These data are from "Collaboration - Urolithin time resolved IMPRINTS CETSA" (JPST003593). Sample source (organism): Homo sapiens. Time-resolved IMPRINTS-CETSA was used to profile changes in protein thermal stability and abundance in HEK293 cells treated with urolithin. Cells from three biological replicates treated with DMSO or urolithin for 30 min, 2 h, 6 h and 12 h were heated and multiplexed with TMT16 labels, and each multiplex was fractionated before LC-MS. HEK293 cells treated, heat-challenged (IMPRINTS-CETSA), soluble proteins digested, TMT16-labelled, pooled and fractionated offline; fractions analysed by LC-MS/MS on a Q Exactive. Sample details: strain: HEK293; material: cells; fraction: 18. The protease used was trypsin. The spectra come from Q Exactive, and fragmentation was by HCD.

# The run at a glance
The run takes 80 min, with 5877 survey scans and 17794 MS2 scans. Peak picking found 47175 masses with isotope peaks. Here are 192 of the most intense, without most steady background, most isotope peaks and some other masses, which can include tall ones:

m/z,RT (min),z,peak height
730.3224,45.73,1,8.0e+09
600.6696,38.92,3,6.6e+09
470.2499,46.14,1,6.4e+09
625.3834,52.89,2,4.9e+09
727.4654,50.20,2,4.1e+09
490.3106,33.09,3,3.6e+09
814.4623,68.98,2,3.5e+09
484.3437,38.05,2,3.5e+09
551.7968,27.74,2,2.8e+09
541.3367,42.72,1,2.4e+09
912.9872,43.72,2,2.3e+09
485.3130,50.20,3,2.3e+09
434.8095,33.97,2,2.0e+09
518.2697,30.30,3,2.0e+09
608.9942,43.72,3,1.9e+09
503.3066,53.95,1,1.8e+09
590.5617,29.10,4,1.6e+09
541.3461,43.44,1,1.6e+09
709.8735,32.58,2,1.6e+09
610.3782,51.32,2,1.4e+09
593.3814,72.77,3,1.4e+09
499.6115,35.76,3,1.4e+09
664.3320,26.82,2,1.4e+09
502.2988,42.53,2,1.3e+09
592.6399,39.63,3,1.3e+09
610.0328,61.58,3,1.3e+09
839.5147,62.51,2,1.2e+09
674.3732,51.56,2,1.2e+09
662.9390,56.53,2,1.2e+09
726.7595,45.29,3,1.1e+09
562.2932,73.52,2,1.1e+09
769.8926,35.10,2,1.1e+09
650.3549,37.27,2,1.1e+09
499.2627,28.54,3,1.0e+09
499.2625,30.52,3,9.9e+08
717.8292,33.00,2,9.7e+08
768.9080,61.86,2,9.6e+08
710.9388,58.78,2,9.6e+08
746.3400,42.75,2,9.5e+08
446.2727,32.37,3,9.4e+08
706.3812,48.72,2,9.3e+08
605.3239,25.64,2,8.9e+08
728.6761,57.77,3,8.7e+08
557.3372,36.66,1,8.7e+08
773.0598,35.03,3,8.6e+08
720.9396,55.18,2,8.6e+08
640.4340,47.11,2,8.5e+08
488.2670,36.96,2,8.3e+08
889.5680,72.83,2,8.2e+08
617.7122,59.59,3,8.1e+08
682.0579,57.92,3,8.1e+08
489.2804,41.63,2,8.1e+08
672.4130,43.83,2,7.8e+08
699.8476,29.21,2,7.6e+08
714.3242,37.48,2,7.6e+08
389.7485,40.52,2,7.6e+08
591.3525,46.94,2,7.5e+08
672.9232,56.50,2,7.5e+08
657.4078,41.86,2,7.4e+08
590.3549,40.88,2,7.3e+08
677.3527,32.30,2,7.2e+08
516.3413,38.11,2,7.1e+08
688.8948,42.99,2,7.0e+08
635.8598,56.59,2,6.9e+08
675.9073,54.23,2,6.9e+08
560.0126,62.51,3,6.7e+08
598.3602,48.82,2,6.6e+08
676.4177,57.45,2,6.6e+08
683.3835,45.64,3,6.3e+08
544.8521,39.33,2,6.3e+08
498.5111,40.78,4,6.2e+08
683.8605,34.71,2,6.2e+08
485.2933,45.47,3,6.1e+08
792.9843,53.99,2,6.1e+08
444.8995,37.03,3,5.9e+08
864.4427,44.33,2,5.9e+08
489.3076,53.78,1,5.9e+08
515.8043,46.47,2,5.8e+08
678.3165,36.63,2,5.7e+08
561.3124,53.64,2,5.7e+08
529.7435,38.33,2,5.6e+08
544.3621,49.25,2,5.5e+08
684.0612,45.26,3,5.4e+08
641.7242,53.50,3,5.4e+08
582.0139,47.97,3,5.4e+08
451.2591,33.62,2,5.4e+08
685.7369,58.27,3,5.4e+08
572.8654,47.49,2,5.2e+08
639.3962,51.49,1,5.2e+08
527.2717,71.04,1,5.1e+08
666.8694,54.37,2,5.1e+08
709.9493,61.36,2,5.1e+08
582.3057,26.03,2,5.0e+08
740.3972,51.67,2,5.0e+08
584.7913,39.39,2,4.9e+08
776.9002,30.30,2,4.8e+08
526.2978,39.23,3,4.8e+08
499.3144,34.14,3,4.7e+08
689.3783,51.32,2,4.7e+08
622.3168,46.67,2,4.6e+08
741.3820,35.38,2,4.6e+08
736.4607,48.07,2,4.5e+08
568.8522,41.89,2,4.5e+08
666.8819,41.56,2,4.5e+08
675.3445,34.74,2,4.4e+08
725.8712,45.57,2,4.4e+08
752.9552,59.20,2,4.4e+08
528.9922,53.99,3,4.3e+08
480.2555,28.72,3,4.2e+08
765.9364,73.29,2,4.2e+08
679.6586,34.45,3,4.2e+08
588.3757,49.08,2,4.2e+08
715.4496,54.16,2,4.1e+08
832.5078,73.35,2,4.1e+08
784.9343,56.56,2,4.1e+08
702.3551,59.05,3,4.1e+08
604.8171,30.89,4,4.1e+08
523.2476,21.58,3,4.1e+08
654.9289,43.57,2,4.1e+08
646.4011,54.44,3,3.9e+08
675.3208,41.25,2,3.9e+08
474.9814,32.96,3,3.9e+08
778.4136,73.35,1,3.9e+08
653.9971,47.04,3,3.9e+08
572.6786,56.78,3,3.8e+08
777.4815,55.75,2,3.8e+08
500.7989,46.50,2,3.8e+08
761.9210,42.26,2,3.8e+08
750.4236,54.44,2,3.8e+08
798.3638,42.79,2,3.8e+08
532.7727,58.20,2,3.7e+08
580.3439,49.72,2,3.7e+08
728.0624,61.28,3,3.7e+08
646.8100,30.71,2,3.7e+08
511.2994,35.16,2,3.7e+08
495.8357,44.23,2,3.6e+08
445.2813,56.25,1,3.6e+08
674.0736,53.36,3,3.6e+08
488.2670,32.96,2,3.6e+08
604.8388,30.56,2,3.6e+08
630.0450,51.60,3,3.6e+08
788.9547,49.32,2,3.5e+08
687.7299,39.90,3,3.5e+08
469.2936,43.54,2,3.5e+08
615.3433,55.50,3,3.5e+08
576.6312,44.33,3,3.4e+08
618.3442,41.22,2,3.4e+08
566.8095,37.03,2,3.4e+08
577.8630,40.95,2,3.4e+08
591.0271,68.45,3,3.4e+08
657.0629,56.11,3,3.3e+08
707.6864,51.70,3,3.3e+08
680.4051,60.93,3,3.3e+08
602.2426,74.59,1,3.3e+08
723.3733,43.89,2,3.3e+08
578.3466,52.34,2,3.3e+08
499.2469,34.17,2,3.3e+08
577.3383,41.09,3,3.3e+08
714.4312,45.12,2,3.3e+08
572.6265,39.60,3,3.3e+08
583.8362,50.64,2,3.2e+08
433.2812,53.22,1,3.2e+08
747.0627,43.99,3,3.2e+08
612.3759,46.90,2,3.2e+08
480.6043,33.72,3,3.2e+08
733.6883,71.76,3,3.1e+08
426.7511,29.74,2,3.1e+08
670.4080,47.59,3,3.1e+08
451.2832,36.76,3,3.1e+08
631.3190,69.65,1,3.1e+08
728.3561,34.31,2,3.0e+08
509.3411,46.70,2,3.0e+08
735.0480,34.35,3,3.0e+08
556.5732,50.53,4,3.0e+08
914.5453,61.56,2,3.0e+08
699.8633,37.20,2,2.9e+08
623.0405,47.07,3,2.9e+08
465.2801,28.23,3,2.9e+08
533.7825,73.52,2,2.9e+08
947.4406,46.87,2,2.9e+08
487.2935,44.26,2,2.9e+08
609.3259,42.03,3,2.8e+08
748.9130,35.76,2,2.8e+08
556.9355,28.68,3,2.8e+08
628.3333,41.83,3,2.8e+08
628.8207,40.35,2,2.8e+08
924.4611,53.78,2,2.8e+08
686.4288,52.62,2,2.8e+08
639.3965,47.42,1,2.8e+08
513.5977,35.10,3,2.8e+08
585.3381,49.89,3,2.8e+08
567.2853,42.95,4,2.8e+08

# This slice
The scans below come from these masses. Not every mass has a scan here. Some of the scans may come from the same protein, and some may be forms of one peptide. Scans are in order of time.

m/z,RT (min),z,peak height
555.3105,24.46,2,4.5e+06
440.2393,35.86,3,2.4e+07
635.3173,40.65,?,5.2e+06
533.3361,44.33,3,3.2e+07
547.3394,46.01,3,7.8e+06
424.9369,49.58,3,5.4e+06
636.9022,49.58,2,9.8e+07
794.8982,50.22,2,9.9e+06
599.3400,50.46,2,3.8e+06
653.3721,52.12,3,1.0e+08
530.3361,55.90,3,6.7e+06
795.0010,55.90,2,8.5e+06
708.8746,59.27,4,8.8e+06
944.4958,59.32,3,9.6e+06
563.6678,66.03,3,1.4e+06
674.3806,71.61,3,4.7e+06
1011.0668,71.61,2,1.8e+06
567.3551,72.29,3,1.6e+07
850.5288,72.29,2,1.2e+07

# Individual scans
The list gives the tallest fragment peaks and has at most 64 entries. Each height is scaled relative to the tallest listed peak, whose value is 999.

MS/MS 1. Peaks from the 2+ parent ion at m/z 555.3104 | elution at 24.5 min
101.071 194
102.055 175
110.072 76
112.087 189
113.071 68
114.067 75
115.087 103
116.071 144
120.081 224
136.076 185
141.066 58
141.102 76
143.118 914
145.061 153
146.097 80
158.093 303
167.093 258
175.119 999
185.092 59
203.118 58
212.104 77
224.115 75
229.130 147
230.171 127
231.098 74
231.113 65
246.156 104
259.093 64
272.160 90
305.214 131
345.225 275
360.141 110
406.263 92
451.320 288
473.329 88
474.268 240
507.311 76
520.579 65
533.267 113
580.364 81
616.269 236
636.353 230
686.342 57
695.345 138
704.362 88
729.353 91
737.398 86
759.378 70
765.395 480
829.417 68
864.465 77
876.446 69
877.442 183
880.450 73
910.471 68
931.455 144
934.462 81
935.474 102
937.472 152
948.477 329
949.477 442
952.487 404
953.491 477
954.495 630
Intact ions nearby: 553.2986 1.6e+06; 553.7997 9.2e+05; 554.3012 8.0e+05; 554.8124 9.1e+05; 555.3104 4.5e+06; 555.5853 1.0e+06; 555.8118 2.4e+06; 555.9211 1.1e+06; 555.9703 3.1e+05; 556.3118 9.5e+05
Ion assignments: imm. E at 102.055 | imm. R-NH3 at 112.087 | y1-NH3+ at 158.093 | y1+ at 175.119 | y2-NH3+ at 229.130 | y2+ at 246.156 | intact tag at 305.214 | y3+ at 345.225 | int(TEE) at 360.141 | b1+ at 406.263 | y4+ at 474.268 | b2+ at 507.311 | b3+ at 636.353 | y6-H2O+ at 686.342 | y6+ at 704.362 | a4+ at 737.398 | b4+ at 765.395 | b5+ at 864.465
Possible sequences: {"[+304.2071]-TTEEVAR": "99%"}
From: Nestin (NES, P48681)

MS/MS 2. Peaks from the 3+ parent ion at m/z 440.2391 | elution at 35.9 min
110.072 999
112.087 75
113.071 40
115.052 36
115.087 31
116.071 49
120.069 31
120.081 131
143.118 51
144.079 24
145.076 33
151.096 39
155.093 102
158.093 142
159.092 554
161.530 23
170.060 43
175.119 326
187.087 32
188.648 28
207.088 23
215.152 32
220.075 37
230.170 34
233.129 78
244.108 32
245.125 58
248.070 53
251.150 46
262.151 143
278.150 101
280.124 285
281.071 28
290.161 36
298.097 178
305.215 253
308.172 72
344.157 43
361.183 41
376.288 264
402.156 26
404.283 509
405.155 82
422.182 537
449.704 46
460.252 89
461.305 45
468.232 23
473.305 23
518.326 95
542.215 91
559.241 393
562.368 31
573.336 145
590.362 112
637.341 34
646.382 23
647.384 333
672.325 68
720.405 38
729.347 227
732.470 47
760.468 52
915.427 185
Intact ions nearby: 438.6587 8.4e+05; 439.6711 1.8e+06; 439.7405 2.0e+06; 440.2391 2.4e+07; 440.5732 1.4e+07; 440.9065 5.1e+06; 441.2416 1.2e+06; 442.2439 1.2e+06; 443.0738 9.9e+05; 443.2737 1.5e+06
Ion assignments: imm. H at 110.072 | imm. R-NH3 at 112.087 | y1-NH3+ at 158.093 | imm. W at 159.092 | y1+ at 175.119 | int(C[+57.0215]S-CO) at 220.075 | int(WG) at 244.108 | y2-NH3+ at 245.125 | int(C[+57.0215]S) at 248.070 | int(LH) at 251.150 | y2+ at 262.151 | y4++ at 280.124 | int(HC[+57.0215]) at 298.097 | intact tag at 305.215 | int(GLH) at 308.172 | a1+ at 376.288 | b1+ at 404.283 | y3-NH3+ at 405.155 | y3+ at 422.182 | y7-NH3++ at 449.704 | y4-NH3+ at 542.215 | y4+ at 559.241 | a2+ at 562.368 | b2+ at 590.362 | b3+ at 647.384 | y5+ at 672.325 | y6+ at 729.347 | a4+ at 732.470 | b4+ at 760.468 | y7+ at 915.427
Possible sequences: {"[+304.2071]-VWGLHC[+57.0215]SR": "99%"}
From: Transducin beta-like protein 3 (TBL3, Q12788)

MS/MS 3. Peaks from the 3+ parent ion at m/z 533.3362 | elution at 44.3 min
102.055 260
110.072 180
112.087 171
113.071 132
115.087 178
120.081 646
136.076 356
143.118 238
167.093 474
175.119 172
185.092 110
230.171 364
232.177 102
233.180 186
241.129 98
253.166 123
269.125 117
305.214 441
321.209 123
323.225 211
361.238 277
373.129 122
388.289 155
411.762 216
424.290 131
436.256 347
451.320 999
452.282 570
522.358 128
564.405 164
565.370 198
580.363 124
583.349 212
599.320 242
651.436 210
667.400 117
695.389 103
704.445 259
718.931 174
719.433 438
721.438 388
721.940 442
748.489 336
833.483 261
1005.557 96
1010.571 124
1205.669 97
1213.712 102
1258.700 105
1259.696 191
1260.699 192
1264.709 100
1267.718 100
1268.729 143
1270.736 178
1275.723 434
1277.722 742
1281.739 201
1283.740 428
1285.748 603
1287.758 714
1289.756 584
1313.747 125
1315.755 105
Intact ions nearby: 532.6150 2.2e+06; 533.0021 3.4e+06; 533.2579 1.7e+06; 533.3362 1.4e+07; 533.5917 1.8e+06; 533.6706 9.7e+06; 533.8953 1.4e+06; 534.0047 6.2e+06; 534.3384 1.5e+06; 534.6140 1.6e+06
Ion assignments: imm. E at 102.055 | imm. R-NH3 at 112.087 | imm. F at 120.081 | intact tag at 305.214 | b3++ at 361.238 | a1+ at 424.290 | y1+ at 451.320 | b1+ at 452.282 | y2+ at 564.405 | b2+ at 565.370 | y3+ at 651.436 | b3-NH3+ at 704.445 | y4+ at 748.489 | b4-NH3+ at 833.483
Possible sequences: {"[+304.2071]-FIREPSLK[+304.2071]": "99%"}
From: Alpha-1,3/1,6-mannosyltransferase ALG2 (ALG2, Q9H553)

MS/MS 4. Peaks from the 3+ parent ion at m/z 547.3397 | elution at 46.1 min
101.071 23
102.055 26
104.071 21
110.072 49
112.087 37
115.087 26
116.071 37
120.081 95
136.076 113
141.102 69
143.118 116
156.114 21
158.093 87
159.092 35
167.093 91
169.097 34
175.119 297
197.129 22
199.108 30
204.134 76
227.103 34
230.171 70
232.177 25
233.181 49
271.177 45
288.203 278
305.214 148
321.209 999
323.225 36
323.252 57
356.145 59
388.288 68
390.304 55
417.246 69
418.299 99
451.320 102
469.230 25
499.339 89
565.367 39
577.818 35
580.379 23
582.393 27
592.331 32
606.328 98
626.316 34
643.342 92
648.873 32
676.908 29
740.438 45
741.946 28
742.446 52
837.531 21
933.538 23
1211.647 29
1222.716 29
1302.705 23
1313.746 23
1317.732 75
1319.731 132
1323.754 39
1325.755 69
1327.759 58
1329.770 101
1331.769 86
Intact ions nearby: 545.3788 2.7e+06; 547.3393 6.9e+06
Ion assignments: imm. E at 102.055 | imm. R-NH3 at 112.087 | imm. F at 120.081 | y1-NH3+ at 158.093 | y1+ at 175.119 | y2-NH3+ at 271.177 | y2+ at 288.203 | intact tag at 305.214 | int(PEE) at 356.145 | a1+ at 390.304 | y3+ at 417.246 | b1+ at 418.299 | int(PEEL) at 469.230 | b3++ at 499.339 | b2+ at 565.367 | y5-NH3+ at 626.316 | y5+ at 643.342 | b6++ at 676.908 | y7+ at 1222.716
Possible sequences: {"[+304.2071]-IFK[+304.2071]PEELR": "99%"}
From: CREB-binding protein (CREBBP, Q92793) (or a close relative)

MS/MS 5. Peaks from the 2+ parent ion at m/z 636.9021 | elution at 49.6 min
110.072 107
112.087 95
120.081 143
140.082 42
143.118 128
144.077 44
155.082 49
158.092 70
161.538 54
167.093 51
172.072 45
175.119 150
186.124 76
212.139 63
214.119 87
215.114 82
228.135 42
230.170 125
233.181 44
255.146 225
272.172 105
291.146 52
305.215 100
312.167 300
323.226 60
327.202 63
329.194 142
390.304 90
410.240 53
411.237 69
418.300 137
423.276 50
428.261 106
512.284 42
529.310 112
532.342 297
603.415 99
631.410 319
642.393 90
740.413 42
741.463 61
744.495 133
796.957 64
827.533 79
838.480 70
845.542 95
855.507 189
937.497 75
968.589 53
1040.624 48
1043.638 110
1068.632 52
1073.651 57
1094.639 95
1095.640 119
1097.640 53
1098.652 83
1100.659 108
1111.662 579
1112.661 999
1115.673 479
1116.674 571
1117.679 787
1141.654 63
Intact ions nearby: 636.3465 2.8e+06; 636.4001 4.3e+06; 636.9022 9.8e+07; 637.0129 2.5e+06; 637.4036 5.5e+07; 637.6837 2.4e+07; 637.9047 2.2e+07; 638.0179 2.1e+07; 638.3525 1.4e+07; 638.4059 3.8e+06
Ion assignments: imm. R-NH3 at 112.087 | y1-NH3+ at 158.092 | y1+ at 175.119 | y2-NH3+ at 255.146 | y2+ at 272.172 | intact tag at 305.215 | y3-NH3+ at 312.167 | int(NVI) at 327.202 | y3+ at 329.194 | a1+ at 390.304 | y4-NH3+ at 411.237 | b1+ at 418.300 | y4+ at 428.261 | y5-NH3+ at 512.284 | y5+ at 529.310 | b2+ at 532.342 | a3+ at 603.415 | b3+ at 631.410 | y6+ at 642.393 | y7+ at 741.463 | b4+ at 744.495 | b5-H2O+ at 827.533 | y8-NH3+ at 838.480 | b5+ at 845.542 | y8+ at 855.507
Possible sequences: {"[+304.2071]-LNVITVGPR": "99%"}
From: Catalase (CAT, P04040)

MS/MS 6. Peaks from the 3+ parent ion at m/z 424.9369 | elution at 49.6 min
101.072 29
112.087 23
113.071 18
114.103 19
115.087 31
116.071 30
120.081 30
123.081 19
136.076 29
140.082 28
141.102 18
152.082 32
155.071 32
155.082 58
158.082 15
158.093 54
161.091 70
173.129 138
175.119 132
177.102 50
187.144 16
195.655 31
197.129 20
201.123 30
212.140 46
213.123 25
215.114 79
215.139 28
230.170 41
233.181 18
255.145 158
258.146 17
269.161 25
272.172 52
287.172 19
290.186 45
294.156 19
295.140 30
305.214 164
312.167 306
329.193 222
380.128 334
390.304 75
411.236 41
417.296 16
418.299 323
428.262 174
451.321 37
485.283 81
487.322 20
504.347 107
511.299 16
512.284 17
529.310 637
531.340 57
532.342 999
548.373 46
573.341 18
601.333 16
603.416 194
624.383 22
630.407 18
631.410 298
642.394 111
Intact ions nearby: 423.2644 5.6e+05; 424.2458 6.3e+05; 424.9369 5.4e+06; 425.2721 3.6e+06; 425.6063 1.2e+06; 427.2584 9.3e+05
Same neutral mass as scan 5, at another charge and at about the same time. Shared peaks include that scan's b2+, b3+, y1+, y2+, y3+, y4+, y5+ and y6+.
Ion assignments: imm. R-NH3 at 112.087 | int(GP) at 155.082 | y1-NH3+ at 158.093 | int(TV-CO) at 173.129 | y1+ at 175.119 | int(IT-CO) at 187.144 | int(IT-H2O) at 197.129 | int(TV) at 201.123 | int(IT) at 215.139 | y2-NH3+ at 255.145 | int(TVG) at 258.146 | y2+ at 272.172 | intact tag at 305.214 | y3-NH3+ at 312.167 | y3+ at 329.193 | a1+ at 390.304 | y4-NH3+ at 411.236 | b1+ at 418.299 | y4+ at 428.262 | a2+ at 504.347 | y5-H2O+ at 511.299 | y5-NH3+ at 512.284 | y5+ at 529.310 | b2+ at 532.342 | a3+ at 603.416 | y6-H2O+ at 624.383 | b3+ at 631.410 | y6+ at 642.394
Possible sequences: {"[+304.2071]-LNVITVGPR": "99%"}
From: Catalase (CAT, P04040)

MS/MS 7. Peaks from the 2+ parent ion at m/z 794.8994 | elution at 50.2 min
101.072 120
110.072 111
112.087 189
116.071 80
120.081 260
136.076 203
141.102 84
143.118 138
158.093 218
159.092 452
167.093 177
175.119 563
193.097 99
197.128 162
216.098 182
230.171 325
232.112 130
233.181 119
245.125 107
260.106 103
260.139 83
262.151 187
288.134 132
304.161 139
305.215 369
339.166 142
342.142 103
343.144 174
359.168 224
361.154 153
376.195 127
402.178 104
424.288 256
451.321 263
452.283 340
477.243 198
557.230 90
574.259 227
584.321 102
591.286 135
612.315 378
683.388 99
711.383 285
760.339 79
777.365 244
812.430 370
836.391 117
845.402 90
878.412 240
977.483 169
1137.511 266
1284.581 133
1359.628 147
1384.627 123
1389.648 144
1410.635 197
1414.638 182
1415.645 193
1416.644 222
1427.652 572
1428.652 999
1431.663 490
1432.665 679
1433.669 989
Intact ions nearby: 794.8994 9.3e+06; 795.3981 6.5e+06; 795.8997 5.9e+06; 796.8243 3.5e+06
Ion assignments: imm. R-NH3 at 112.087 | imm. F at 120.081 | y1-NH3+ at 158.093 | imm. W at 159.092 | y1+ at 175.119 | y2-NH3+ at 245.125 | y2+ at 262.151 | intact tag at 305.215 | int(C[+57.0215]VT-H2O) at 343.144 | y3-NH3+ at 359.168 | int(C[+57.0215]VT) at 361.154 | y3+ at 376.195 | int(TWN) at 402.178 | a1+ at 424.288 | b1+ at 452.283 | y4+ at 477.243 | y5-NH3+ at 574.259 | a2+ at 584.321 | y5+ at 591.286 | b2+ at 612.315 | a3+ at 683.388 | b3+ at 711.383 | y6-NH3+ at 760.339 | y6+ at 777.365 | b4+ at 812.430 | y7+ at 878.412 | y8+ at 977.483 | y9+ at 1137.511
Possible sequences: {"[+304.2071]-FC[+57.0215]VTWNTNSR": "99%"}
From: Transducin beta-like protein 3 (TBL3, Q12788)

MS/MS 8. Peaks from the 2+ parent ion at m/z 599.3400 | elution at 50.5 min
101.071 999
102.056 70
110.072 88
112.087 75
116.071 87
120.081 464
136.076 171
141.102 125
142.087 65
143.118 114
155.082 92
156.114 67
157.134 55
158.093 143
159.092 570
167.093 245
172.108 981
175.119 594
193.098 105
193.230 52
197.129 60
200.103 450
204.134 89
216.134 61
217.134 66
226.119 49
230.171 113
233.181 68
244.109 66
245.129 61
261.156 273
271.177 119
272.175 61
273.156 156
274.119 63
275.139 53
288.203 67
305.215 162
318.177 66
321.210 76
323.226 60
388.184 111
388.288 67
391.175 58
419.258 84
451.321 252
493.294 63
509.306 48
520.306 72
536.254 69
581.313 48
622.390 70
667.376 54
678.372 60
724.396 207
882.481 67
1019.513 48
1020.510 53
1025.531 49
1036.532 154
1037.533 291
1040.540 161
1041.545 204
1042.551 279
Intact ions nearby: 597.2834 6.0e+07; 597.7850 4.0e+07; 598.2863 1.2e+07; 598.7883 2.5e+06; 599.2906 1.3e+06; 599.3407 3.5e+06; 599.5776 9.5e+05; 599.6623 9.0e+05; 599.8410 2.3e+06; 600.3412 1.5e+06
Ion assignments: imm. R-NH3 at 112.087 | imm. F at 120.081 | y1-NH3+ at 158.093 | imm. W at 159.092 | y1+ at 175.119 | y2-NH3+ at 271.177 | y2+ at 288.203 | intact tag at 305.215 | int(FGW) at 391.175 | b1+ at 419.258 | b2+ at 520.306 | b3+ at 667.376 | y5+ at 678.372 | b4+ at 724.396
Possible sequences: {"[+304.2071]-NTFGWIR": "99%"}
From: Proton-coupled zinc antiporter SLC30A1 (SLC30A1, Q9Y6M5)

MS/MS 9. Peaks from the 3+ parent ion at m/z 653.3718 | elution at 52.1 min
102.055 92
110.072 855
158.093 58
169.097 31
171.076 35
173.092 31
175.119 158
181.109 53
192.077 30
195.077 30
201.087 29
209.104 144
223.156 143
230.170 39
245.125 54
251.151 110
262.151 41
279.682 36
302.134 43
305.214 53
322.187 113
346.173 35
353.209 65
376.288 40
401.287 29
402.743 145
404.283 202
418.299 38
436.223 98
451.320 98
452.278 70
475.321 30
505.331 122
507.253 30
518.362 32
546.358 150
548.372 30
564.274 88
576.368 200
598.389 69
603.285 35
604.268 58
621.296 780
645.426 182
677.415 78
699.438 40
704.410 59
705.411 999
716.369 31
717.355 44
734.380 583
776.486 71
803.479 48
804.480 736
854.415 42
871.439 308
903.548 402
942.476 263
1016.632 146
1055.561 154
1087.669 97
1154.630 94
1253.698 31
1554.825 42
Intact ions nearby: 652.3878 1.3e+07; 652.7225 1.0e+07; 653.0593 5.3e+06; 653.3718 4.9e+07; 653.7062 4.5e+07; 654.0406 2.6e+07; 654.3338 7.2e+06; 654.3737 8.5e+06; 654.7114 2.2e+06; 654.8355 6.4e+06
Ion assignments: imm. E at 102.055 | imm. H at 110.072 | y1-NH3+ at 158.093 | int(TA) at 173.092 | y1+ at 175.119 | int(AH-CO) at 181.109 | int(AE) at 201.087 | int(AH) at 209.104 | int(HL-CO) at 223.156 | y2-NH3+ at 245.125 | int(HL) at 251.151 | y2+ at 262.151 | int(TAE) at 302.134 | intact tag at 305.214 | int(LAH) at 322.187 | y3-NH3+ at 346.173 | a1+ at 376.288 | b1+ at 404.283 | y9++ at 436.223 | b2+ at 505.331 | y5+ at 507.253 | a3+ at 548.372 | y6+ at 564.274 | b3+ at 576.368 | y7-H2O+ at 603.285 | y7-NH3+ at 604.268 | y7+ at 621.296 | a4+ at 677.415 | b4+ at 705.411 | y8-H2O+ at 716.369 | y8-NH3+ at 717.355 | y8+ at 734.380 | a5+ at 776.486 | b5+ at 804.480 | y9-NH3+ at 854.415 | y9+ at 871.439 | b6+ at 903.548 | y10+ at 942.476 | b7+ at 1016.632 | y11+ at 1055.561 | b8+ at 1087.669 | y12+ at 1154.630 | y13+ at 1253.698 | y16+ at 1554.825
Possible sequences: {"[+304.2071]-VTAEVVLAHLGGGSTSR": "99%"}
From: Dolichyl-diphosphooligosaccharide--protein glycosyltransferase subunit 1 (RPN1, P04843)

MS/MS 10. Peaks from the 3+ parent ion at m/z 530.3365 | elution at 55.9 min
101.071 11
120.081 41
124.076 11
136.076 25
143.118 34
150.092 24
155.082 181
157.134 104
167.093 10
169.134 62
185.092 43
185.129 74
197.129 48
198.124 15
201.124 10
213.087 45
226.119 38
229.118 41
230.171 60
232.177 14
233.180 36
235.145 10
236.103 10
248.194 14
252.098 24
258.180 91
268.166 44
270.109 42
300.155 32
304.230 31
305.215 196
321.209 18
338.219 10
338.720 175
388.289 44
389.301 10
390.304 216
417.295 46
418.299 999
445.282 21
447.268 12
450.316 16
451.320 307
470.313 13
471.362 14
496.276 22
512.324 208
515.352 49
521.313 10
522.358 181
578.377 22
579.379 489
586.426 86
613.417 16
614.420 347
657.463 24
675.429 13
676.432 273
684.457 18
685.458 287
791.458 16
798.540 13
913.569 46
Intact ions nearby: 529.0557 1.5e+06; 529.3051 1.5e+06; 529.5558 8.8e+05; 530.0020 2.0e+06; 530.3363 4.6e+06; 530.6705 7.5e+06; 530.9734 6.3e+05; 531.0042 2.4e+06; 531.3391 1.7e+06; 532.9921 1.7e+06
Ion assignments: int(PG) at 155.082 | int(AL-CO) at 157.134 | int(PV-CO) at 169.134 | int(DP-CO) at 185.092 | int(AL) at 185.129 | int(PV) at 197.129 | int(LD-CO) at 201.124 | int(DP) at 213.087 | int(PGA) at 226.119 | int(LD) at 229.118 | int(PVA) at 268.166 | int(DPG) at 270.109 | int(ALD) at 300.155 | intact tag at 305.215 | y4++ at 338.720 | a1+ at 390.304 | b1+ at 418.299 | y1+ at 451.320 | int(PVALD) at 496.276 | b2+ at 515.352 | y2+ at 522.358 | y3+ at 579.379 | a3+ at 586.426 | b3+ at 614.420 | a4+ at 657.463 | y4+ at 676.432 | b4+ at 685.458 | y5+ at 791.458 | b5+ at 798.540 | b6+ at 913.569
Possible sequences: {"[+304.2071]-LPVALDPGAK[+304.2071]": "99%"}
From: Dolichyl-diphosphooligosaccharide--protein glycosyltransferase subunit 1 (RPN1, P04843)

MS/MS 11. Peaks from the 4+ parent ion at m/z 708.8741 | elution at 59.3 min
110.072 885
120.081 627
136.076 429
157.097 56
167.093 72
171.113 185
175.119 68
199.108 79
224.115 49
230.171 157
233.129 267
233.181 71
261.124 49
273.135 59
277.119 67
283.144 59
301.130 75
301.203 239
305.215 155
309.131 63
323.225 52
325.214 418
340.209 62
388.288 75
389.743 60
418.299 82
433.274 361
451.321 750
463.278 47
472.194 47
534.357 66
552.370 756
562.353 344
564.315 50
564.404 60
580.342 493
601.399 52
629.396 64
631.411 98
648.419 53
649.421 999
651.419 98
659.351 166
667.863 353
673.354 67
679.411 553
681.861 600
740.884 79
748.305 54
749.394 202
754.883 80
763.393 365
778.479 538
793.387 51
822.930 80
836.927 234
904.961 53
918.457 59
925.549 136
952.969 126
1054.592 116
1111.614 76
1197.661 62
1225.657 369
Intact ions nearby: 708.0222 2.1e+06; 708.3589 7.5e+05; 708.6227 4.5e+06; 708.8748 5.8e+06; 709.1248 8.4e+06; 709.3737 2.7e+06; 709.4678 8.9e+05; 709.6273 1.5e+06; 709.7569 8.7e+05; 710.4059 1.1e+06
Ion assignments: imm. H at 110.072 | imm. F at 120.081 | imm. Y at 136.076 | int(PT-CO) at 171.113 | int(PT) at 199.108 | int(PY-CO) at 233.129 | int(PY) at 261.124 | int(HY-CO) at 273.135 | int(FE) at 277.119 | int(HY) at 301.130 | intact tag at 305.215 | int(GNH) at 309.131 | y3++ at 325.214 | b1+ at 433.274 | y1+ at 451.321 | int(GNHY) at 472.194 | y2-H2O+ at 534.357 | y2+ at 552.370 | b2+ at 580.342 | y3-H2O+ at 631.411 | y3+ at 649.421 | a3+ at 651.419 | b9-NH3++ at 673.354 | b3+ at 679.411 | b9++ at 681.861 | b10-NH3++ at 754.883 | b10++ at 763.393 | b4+ at 778.479 | b11++ at 836.927 | b12++ at 918.457 | b5+ at 925.549 | b13-H2O++ at 952.969 | b6+ at 1054.592 | b7+ at 1111.614 | a8+ at 1197.661 | b8+ at 1225.657
Possible sequences: {"[+304.2071]-QFVVFEGNHYFYSPYPTK[+304.2071] isolated at M+1": "99%"}
From: Dolichyl-diphosphooligosaccharide--protein glycosyltransferase subunit 1 (RPN1, P04843)

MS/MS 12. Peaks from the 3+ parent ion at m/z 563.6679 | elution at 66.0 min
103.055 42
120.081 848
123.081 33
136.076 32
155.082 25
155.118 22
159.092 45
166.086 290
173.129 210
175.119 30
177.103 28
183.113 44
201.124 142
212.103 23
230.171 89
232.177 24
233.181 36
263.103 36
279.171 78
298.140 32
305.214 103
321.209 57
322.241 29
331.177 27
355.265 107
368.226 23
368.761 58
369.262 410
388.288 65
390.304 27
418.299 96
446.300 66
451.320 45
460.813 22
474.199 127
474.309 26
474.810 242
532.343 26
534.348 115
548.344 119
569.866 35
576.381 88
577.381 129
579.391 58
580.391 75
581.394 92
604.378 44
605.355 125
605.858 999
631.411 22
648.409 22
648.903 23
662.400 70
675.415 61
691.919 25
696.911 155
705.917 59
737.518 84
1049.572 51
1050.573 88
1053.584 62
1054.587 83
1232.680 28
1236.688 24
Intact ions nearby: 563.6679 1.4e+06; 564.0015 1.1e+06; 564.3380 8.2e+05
Ion assignments: imm. F at 120.081 | int(PG) at 155.082 | y1+ at 166.086 | int(IS-CO) at 173.129 | int(IS-H2O) at 183.113 | int(IS) at 201.124 | int(PGG) at 212.103 | int(FD) at 263.103 | y2+ at 279.171 | intact tag at 305.214 | b1++ at 369.262 | b3++ at 446.300 | int(PGGFD) at 474.199 | b4++ at 474.810 | b5++ at 548.344 | b6++ at 605.858 | b7++ at 662.400 | b8-H2O++ at 696.911 | b8++ at 705.917 | b1+ at 737.518
Possible sequences: {"[+304.2071]-K[+304.2071]PGGFDISLF": "99%"}
From: X-ray repair cross-complementing protein 6 (XRCC6, P12956)

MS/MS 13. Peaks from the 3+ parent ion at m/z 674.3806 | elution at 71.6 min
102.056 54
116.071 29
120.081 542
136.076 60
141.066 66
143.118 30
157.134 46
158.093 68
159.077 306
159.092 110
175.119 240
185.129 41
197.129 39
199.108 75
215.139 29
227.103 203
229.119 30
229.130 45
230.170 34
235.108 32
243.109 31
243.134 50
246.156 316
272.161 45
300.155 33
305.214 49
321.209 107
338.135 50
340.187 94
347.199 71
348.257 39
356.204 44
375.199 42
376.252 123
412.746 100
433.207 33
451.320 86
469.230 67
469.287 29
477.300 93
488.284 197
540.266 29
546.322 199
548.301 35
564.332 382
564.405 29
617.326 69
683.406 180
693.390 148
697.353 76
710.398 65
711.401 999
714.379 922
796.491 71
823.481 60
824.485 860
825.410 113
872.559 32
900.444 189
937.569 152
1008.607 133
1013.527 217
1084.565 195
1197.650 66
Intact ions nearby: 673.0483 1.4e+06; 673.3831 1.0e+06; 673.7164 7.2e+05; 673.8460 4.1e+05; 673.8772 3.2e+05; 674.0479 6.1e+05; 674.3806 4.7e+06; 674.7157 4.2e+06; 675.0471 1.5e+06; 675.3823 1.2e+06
Ion assignments: imm. E at 102.056 | imm. F at 120.081 | int(LA-CO) at 157.134 | y1-NH3+ at 158.093 | y1+ at 175.119 | int(LA) at 185.129 | int(PE-CO) at 199.108 | int(EL-CO) at 215.139 | int(PE) at 227.103 | y2-NH3+ at 229.130 | int(SF) at 235.108 | int(EL) at 243.134 | y2+ at 246.156 | int(LE[+57.0215]-CO) at 272.161 | int(LE[+57.0215]) at 300.155 | intact tag at 305.214 | int(PEL) at 340.187 | a1+ at 348.257 | y3+ at 375.199 | b1+ at 376.252 | int(PELE) at 469.230 | b2+ at 477.300 | y4+ at 488.284 | int(PELEA) at 540.266 | b3-H2O+ at 546.322 | b3+ at 564.332 | y5+ at 617.326 | a4+ at 683.406 | b4-H2O+ at 693.390 | y6-NH3+ at 697.353 | b4+ at 711.401 | y6+ at 714.379 | a5+ at 796.491 | b5+ at 824.485 | y7+ at 900.444 | b6+ at 937.569 | b7+ at 1008.607 | y8+ at 1013.527 | y9+ at 1084.565 | y10+ at 1197.650
Possible sequences: {"[+304.2071]-ATSFLLALE[+57.0215]PELEAR": "90%"}
From: Dolichyl-diphosphooligosaccharide--protein glycosyltransferase subunit 1 (RPN1, P04843)

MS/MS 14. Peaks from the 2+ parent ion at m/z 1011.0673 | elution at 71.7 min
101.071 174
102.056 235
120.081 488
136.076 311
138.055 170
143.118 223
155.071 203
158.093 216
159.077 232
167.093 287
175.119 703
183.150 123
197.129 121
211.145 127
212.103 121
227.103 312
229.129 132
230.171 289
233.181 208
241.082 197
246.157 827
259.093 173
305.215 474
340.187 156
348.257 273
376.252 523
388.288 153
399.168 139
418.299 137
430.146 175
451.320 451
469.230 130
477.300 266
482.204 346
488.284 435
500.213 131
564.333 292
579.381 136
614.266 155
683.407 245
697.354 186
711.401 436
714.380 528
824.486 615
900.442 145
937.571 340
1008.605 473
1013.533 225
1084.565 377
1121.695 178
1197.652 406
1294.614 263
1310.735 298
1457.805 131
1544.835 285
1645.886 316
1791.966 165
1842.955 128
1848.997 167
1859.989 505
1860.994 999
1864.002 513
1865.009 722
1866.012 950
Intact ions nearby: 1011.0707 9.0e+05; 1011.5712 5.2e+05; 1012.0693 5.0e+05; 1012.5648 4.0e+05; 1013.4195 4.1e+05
Same neutral mass as scan 13, at another charge and at about the same time. Recurring here: that scan's y1+, y2+, y4+, y6+, y7+, y8+, y9+ and y10+.
Ion assignments: imm. E at 102.056 | imm. F at 120.081 | y1-NH3+ at 158.093 | y1+ at 175.119 | int(PE) at 227.103 | y2-NH3+ at 229.129 | y2+ at 246.157 | intact tag at 305.215 | int(PEL) at 340.187 | a1+ at 348.257 | b1+ at 376.252 | int(PELE) at 469.230 | b2+ at 477.300 | y4+ at 488.284 | b3+ at 564.333 | a4+ at 683.407 | y6-NH3+ at 697.354 | b4+ at 711.401 | y6+ at 714.380 | b5+ at 824.486 | y7+ at 900.442 | b6+ at 937.571 | b7+ at 1008.605 | y8+ at 1013.533 | y9+ at 1084.565 | b8+ at 1121.695 | y10+ at 1197.652 | y11+ at 1310.735 | y12+ at 1457.805 | y13+ at 1544.835 | y14+ at 1645.886
Possible sequences: {"[+304.2071]-ATSFLLALE[+57.0215]PELEAR": "90%"}
From: Dolichyl-diphosphooligosaccharide--protein glycosyltransferase subunit 1 (RPN1, P04843)

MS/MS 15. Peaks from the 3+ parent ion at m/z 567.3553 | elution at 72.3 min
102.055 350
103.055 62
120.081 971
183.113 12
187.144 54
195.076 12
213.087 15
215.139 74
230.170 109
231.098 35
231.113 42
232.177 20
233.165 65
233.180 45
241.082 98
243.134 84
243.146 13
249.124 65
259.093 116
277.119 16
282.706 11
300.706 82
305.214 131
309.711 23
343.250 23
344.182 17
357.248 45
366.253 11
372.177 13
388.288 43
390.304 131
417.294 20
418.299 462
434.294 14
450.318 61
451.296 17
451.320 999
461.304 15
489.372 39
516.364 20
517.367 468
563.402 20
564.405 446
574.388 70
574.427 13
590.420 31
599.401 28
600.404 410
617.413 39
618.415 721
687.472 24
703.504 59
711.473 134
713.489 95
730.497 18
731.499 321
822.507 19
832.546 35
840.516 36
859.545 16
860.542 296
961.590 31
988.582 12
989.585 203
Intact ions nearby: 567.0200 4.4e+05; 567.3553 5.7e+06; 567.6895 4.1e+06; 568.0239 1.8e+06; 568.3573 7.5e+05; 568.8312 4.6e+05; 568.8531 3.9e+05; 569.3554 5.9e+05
Ion assignments: imm. E at 102.055 | imm. F at 120.081 | int(TL-CO) at 187.144 | int(TL) at 215.139 | int(EE-CO) at 231.098 | int(EE-H2O) at 241.082 | int(LE) at 243.134 | int(EF-CO) at 249.124 | int(EE) at 259.093 | int(EF) at 277.119 | y2++ at 282.706 | intact tag at 305.214 | int(TLE) at 344.182 | int(LEE) at 372.177 | a1+ at 390.304 | b1+ at 418.299 | y1-NH3+ at 434.294 | y1+ at 451.320 | a2+ at 489.372 | b2+ at 517.367 | y2+ at 564.405 | a3+ at 590.420 | b3-H2O+ at 600.404 | b3+ at 618.415 | a4+ at 703.504 | y3+ at 711.473 | b4-H2O+ at 713.489 | b4+ at 731.499 | y4-H2O+ at 822.507 | a5+ at 832.546 | y4+ at 840.516 | b5+ at 860.542 | a6+ at 961.590 | b6+ at 989.585
Possible sequences: {"[+304.2071]-LVTLEEFLK[+304.2071]": "99%"}
From: Nucleobindin-2 (NUCB2, P80303)

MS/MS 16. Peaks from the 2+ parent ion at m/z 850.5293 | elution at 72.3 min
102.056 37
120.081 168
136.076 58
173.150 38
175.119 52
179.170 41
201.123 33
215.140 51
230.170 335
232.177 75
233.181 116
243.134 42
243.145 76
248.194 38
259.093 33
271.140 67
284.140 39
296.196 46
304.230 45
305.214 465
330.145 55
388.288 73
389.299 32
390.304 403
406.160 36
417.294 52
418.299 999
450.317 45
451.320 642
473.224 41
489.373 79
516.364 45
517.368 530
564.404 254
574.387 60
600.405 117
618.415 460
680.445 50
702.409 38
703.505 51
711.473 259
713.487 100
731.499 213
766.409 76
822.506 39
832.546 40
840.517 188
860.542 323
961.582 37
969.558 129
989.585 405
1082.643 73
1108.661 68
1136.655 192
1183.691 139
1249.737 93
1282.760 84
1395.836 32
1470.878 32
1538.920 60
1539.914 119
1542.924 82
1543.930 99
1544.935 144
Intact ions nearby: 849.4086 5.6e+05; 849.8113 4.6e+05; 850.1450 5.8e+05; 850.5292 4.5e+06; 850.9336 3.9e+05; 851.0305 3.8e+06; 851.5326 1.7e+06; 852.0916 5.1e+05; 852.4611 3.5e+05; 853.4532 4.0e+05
Same neutral mass as scan 15, at another charge and at about the same time. Shared peaks include that scan's b3+, b4+, b5+, b6+, y1+, y2+, y3+ and y4+.
Ion assignments: imm. E at 102.056 | imm. F at 120.081 | int(VT) at 201.123 | int(TL) at 215.140 | int(LE) at 243.134 | int(EE) at 259.093 | intact tag at 305.214 | a1+ at 390.304 | int(EEF) at 406.160 | b1+ at 418.299 | y1+ at 451.320 | int(TLEE) at 473.224 | a2+ at 489.373 | b2+ at 517.368 | y2+ at 564.404 | b3-H2O+ at 600.405 | b3+ at 618.415 | a4+ at 703.505 | y3+ at 711.473 | b4-H2O+ at 713.487 | b4+ at 731.499 | y4-H2O+ at 822.506 | a5+ at 832.546 | y4+ at 840.517 | b5+ at 860.542 | y5+ at 969.558 | b6+ at 989.585 | y6+ at 1082.643 | a7+ at 1108.661 | b7+ at 1136.655 | y7+ at 1183.691 | b8+ at 1249.737 | y8+ at 1282.760
Possible sequences: {"[+304.2071]-LVTLEEFLK[+304.2071]": "99%"}
From: Nucleobindin-2 (NUCB2, P80303)

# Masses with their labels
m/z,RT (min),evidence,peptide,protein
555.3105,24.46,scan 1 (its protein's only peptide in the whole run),[+304.2071]-TTEEVAR,NES (rests on one peptide)
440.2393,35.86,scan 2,[+304.2071]-VWGLHC[+57.0215]SR,TBL3
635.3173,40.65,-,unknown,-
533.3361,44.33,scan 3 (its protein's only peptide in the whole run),[+304.2071]-FIREPSLK[+304.2071],ALG2 (rests on one peptide)
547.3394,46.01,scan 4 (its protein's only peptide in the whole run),[+304.2071]-IFK[+304.2071]PEELR,CREBBP (or a close relative) (rests on one peptide)
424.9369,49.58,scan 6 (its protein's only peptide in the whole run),[+304.2071]-LNVITVGPR,CAT (rests on one peptide)
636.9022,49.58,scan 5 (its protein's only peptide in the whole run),[+304.2071]-LNVITVGPR,CAT (rests on one peptide)
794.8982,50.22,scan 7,[+304.2071]-FC[+57.0215]VTWNTNSR,TBL3
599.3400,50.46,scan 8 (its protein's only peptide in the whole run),[+304.2071]-NTFGWIR,SLC30A1 (rests on one peptide)
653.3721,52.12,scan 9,[+304.2071]-VTAEVVLAHLGGGSTSR,RPN1
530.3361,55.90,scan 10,[+304.2071]-LPVALDPGAK[+304.2071],RPN1
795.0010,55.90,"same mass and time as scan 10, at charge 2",[+304.2071]-LPVALDPGAK[+304.2071],RPN1
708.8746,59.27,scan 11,[+304.2071]-QFVVFEGNHYFYSPYPTK[+304.2071] isolated at M+1,RPN1
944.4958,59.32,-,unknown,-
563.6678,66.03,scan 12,[+304.2071]-K[+304.2071]PGGFDISLF,XRCC6
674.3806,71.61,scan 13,[+304.2071]-ATSFLLALE[+57.0215]PELEAR,RPN1
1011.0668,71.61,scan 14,[+304.2071]-ATSFLLALE[+57.0215]PELEAR,RPN1
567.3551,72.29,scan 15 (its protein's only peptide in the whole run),[+304.2071]-LVTLEEFLK[+304.2071],NUCB2 (rests on one peptide)
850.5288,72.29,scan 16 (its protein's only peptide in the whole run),[+304.2071]-LVTLEEFLK[+304.2071],NUCB2 (rests on one peptide)

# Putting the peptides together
- Scans 2 and 7: 2 peptides of Transducin beta-like protein 3 (TBL3, Q12788). These scans cover residues 608-615 and 717-726 of its 808 residues.
- Scans 9, 10, 11, 13 and 14: 4 peptides of Dolichyl-diphosphooligosaccharide--protein glycosyltransferase subunit 1 (RPN1, P04843). These scans cover residues 49-80, 117-126 and 152-169 of its 607 residues.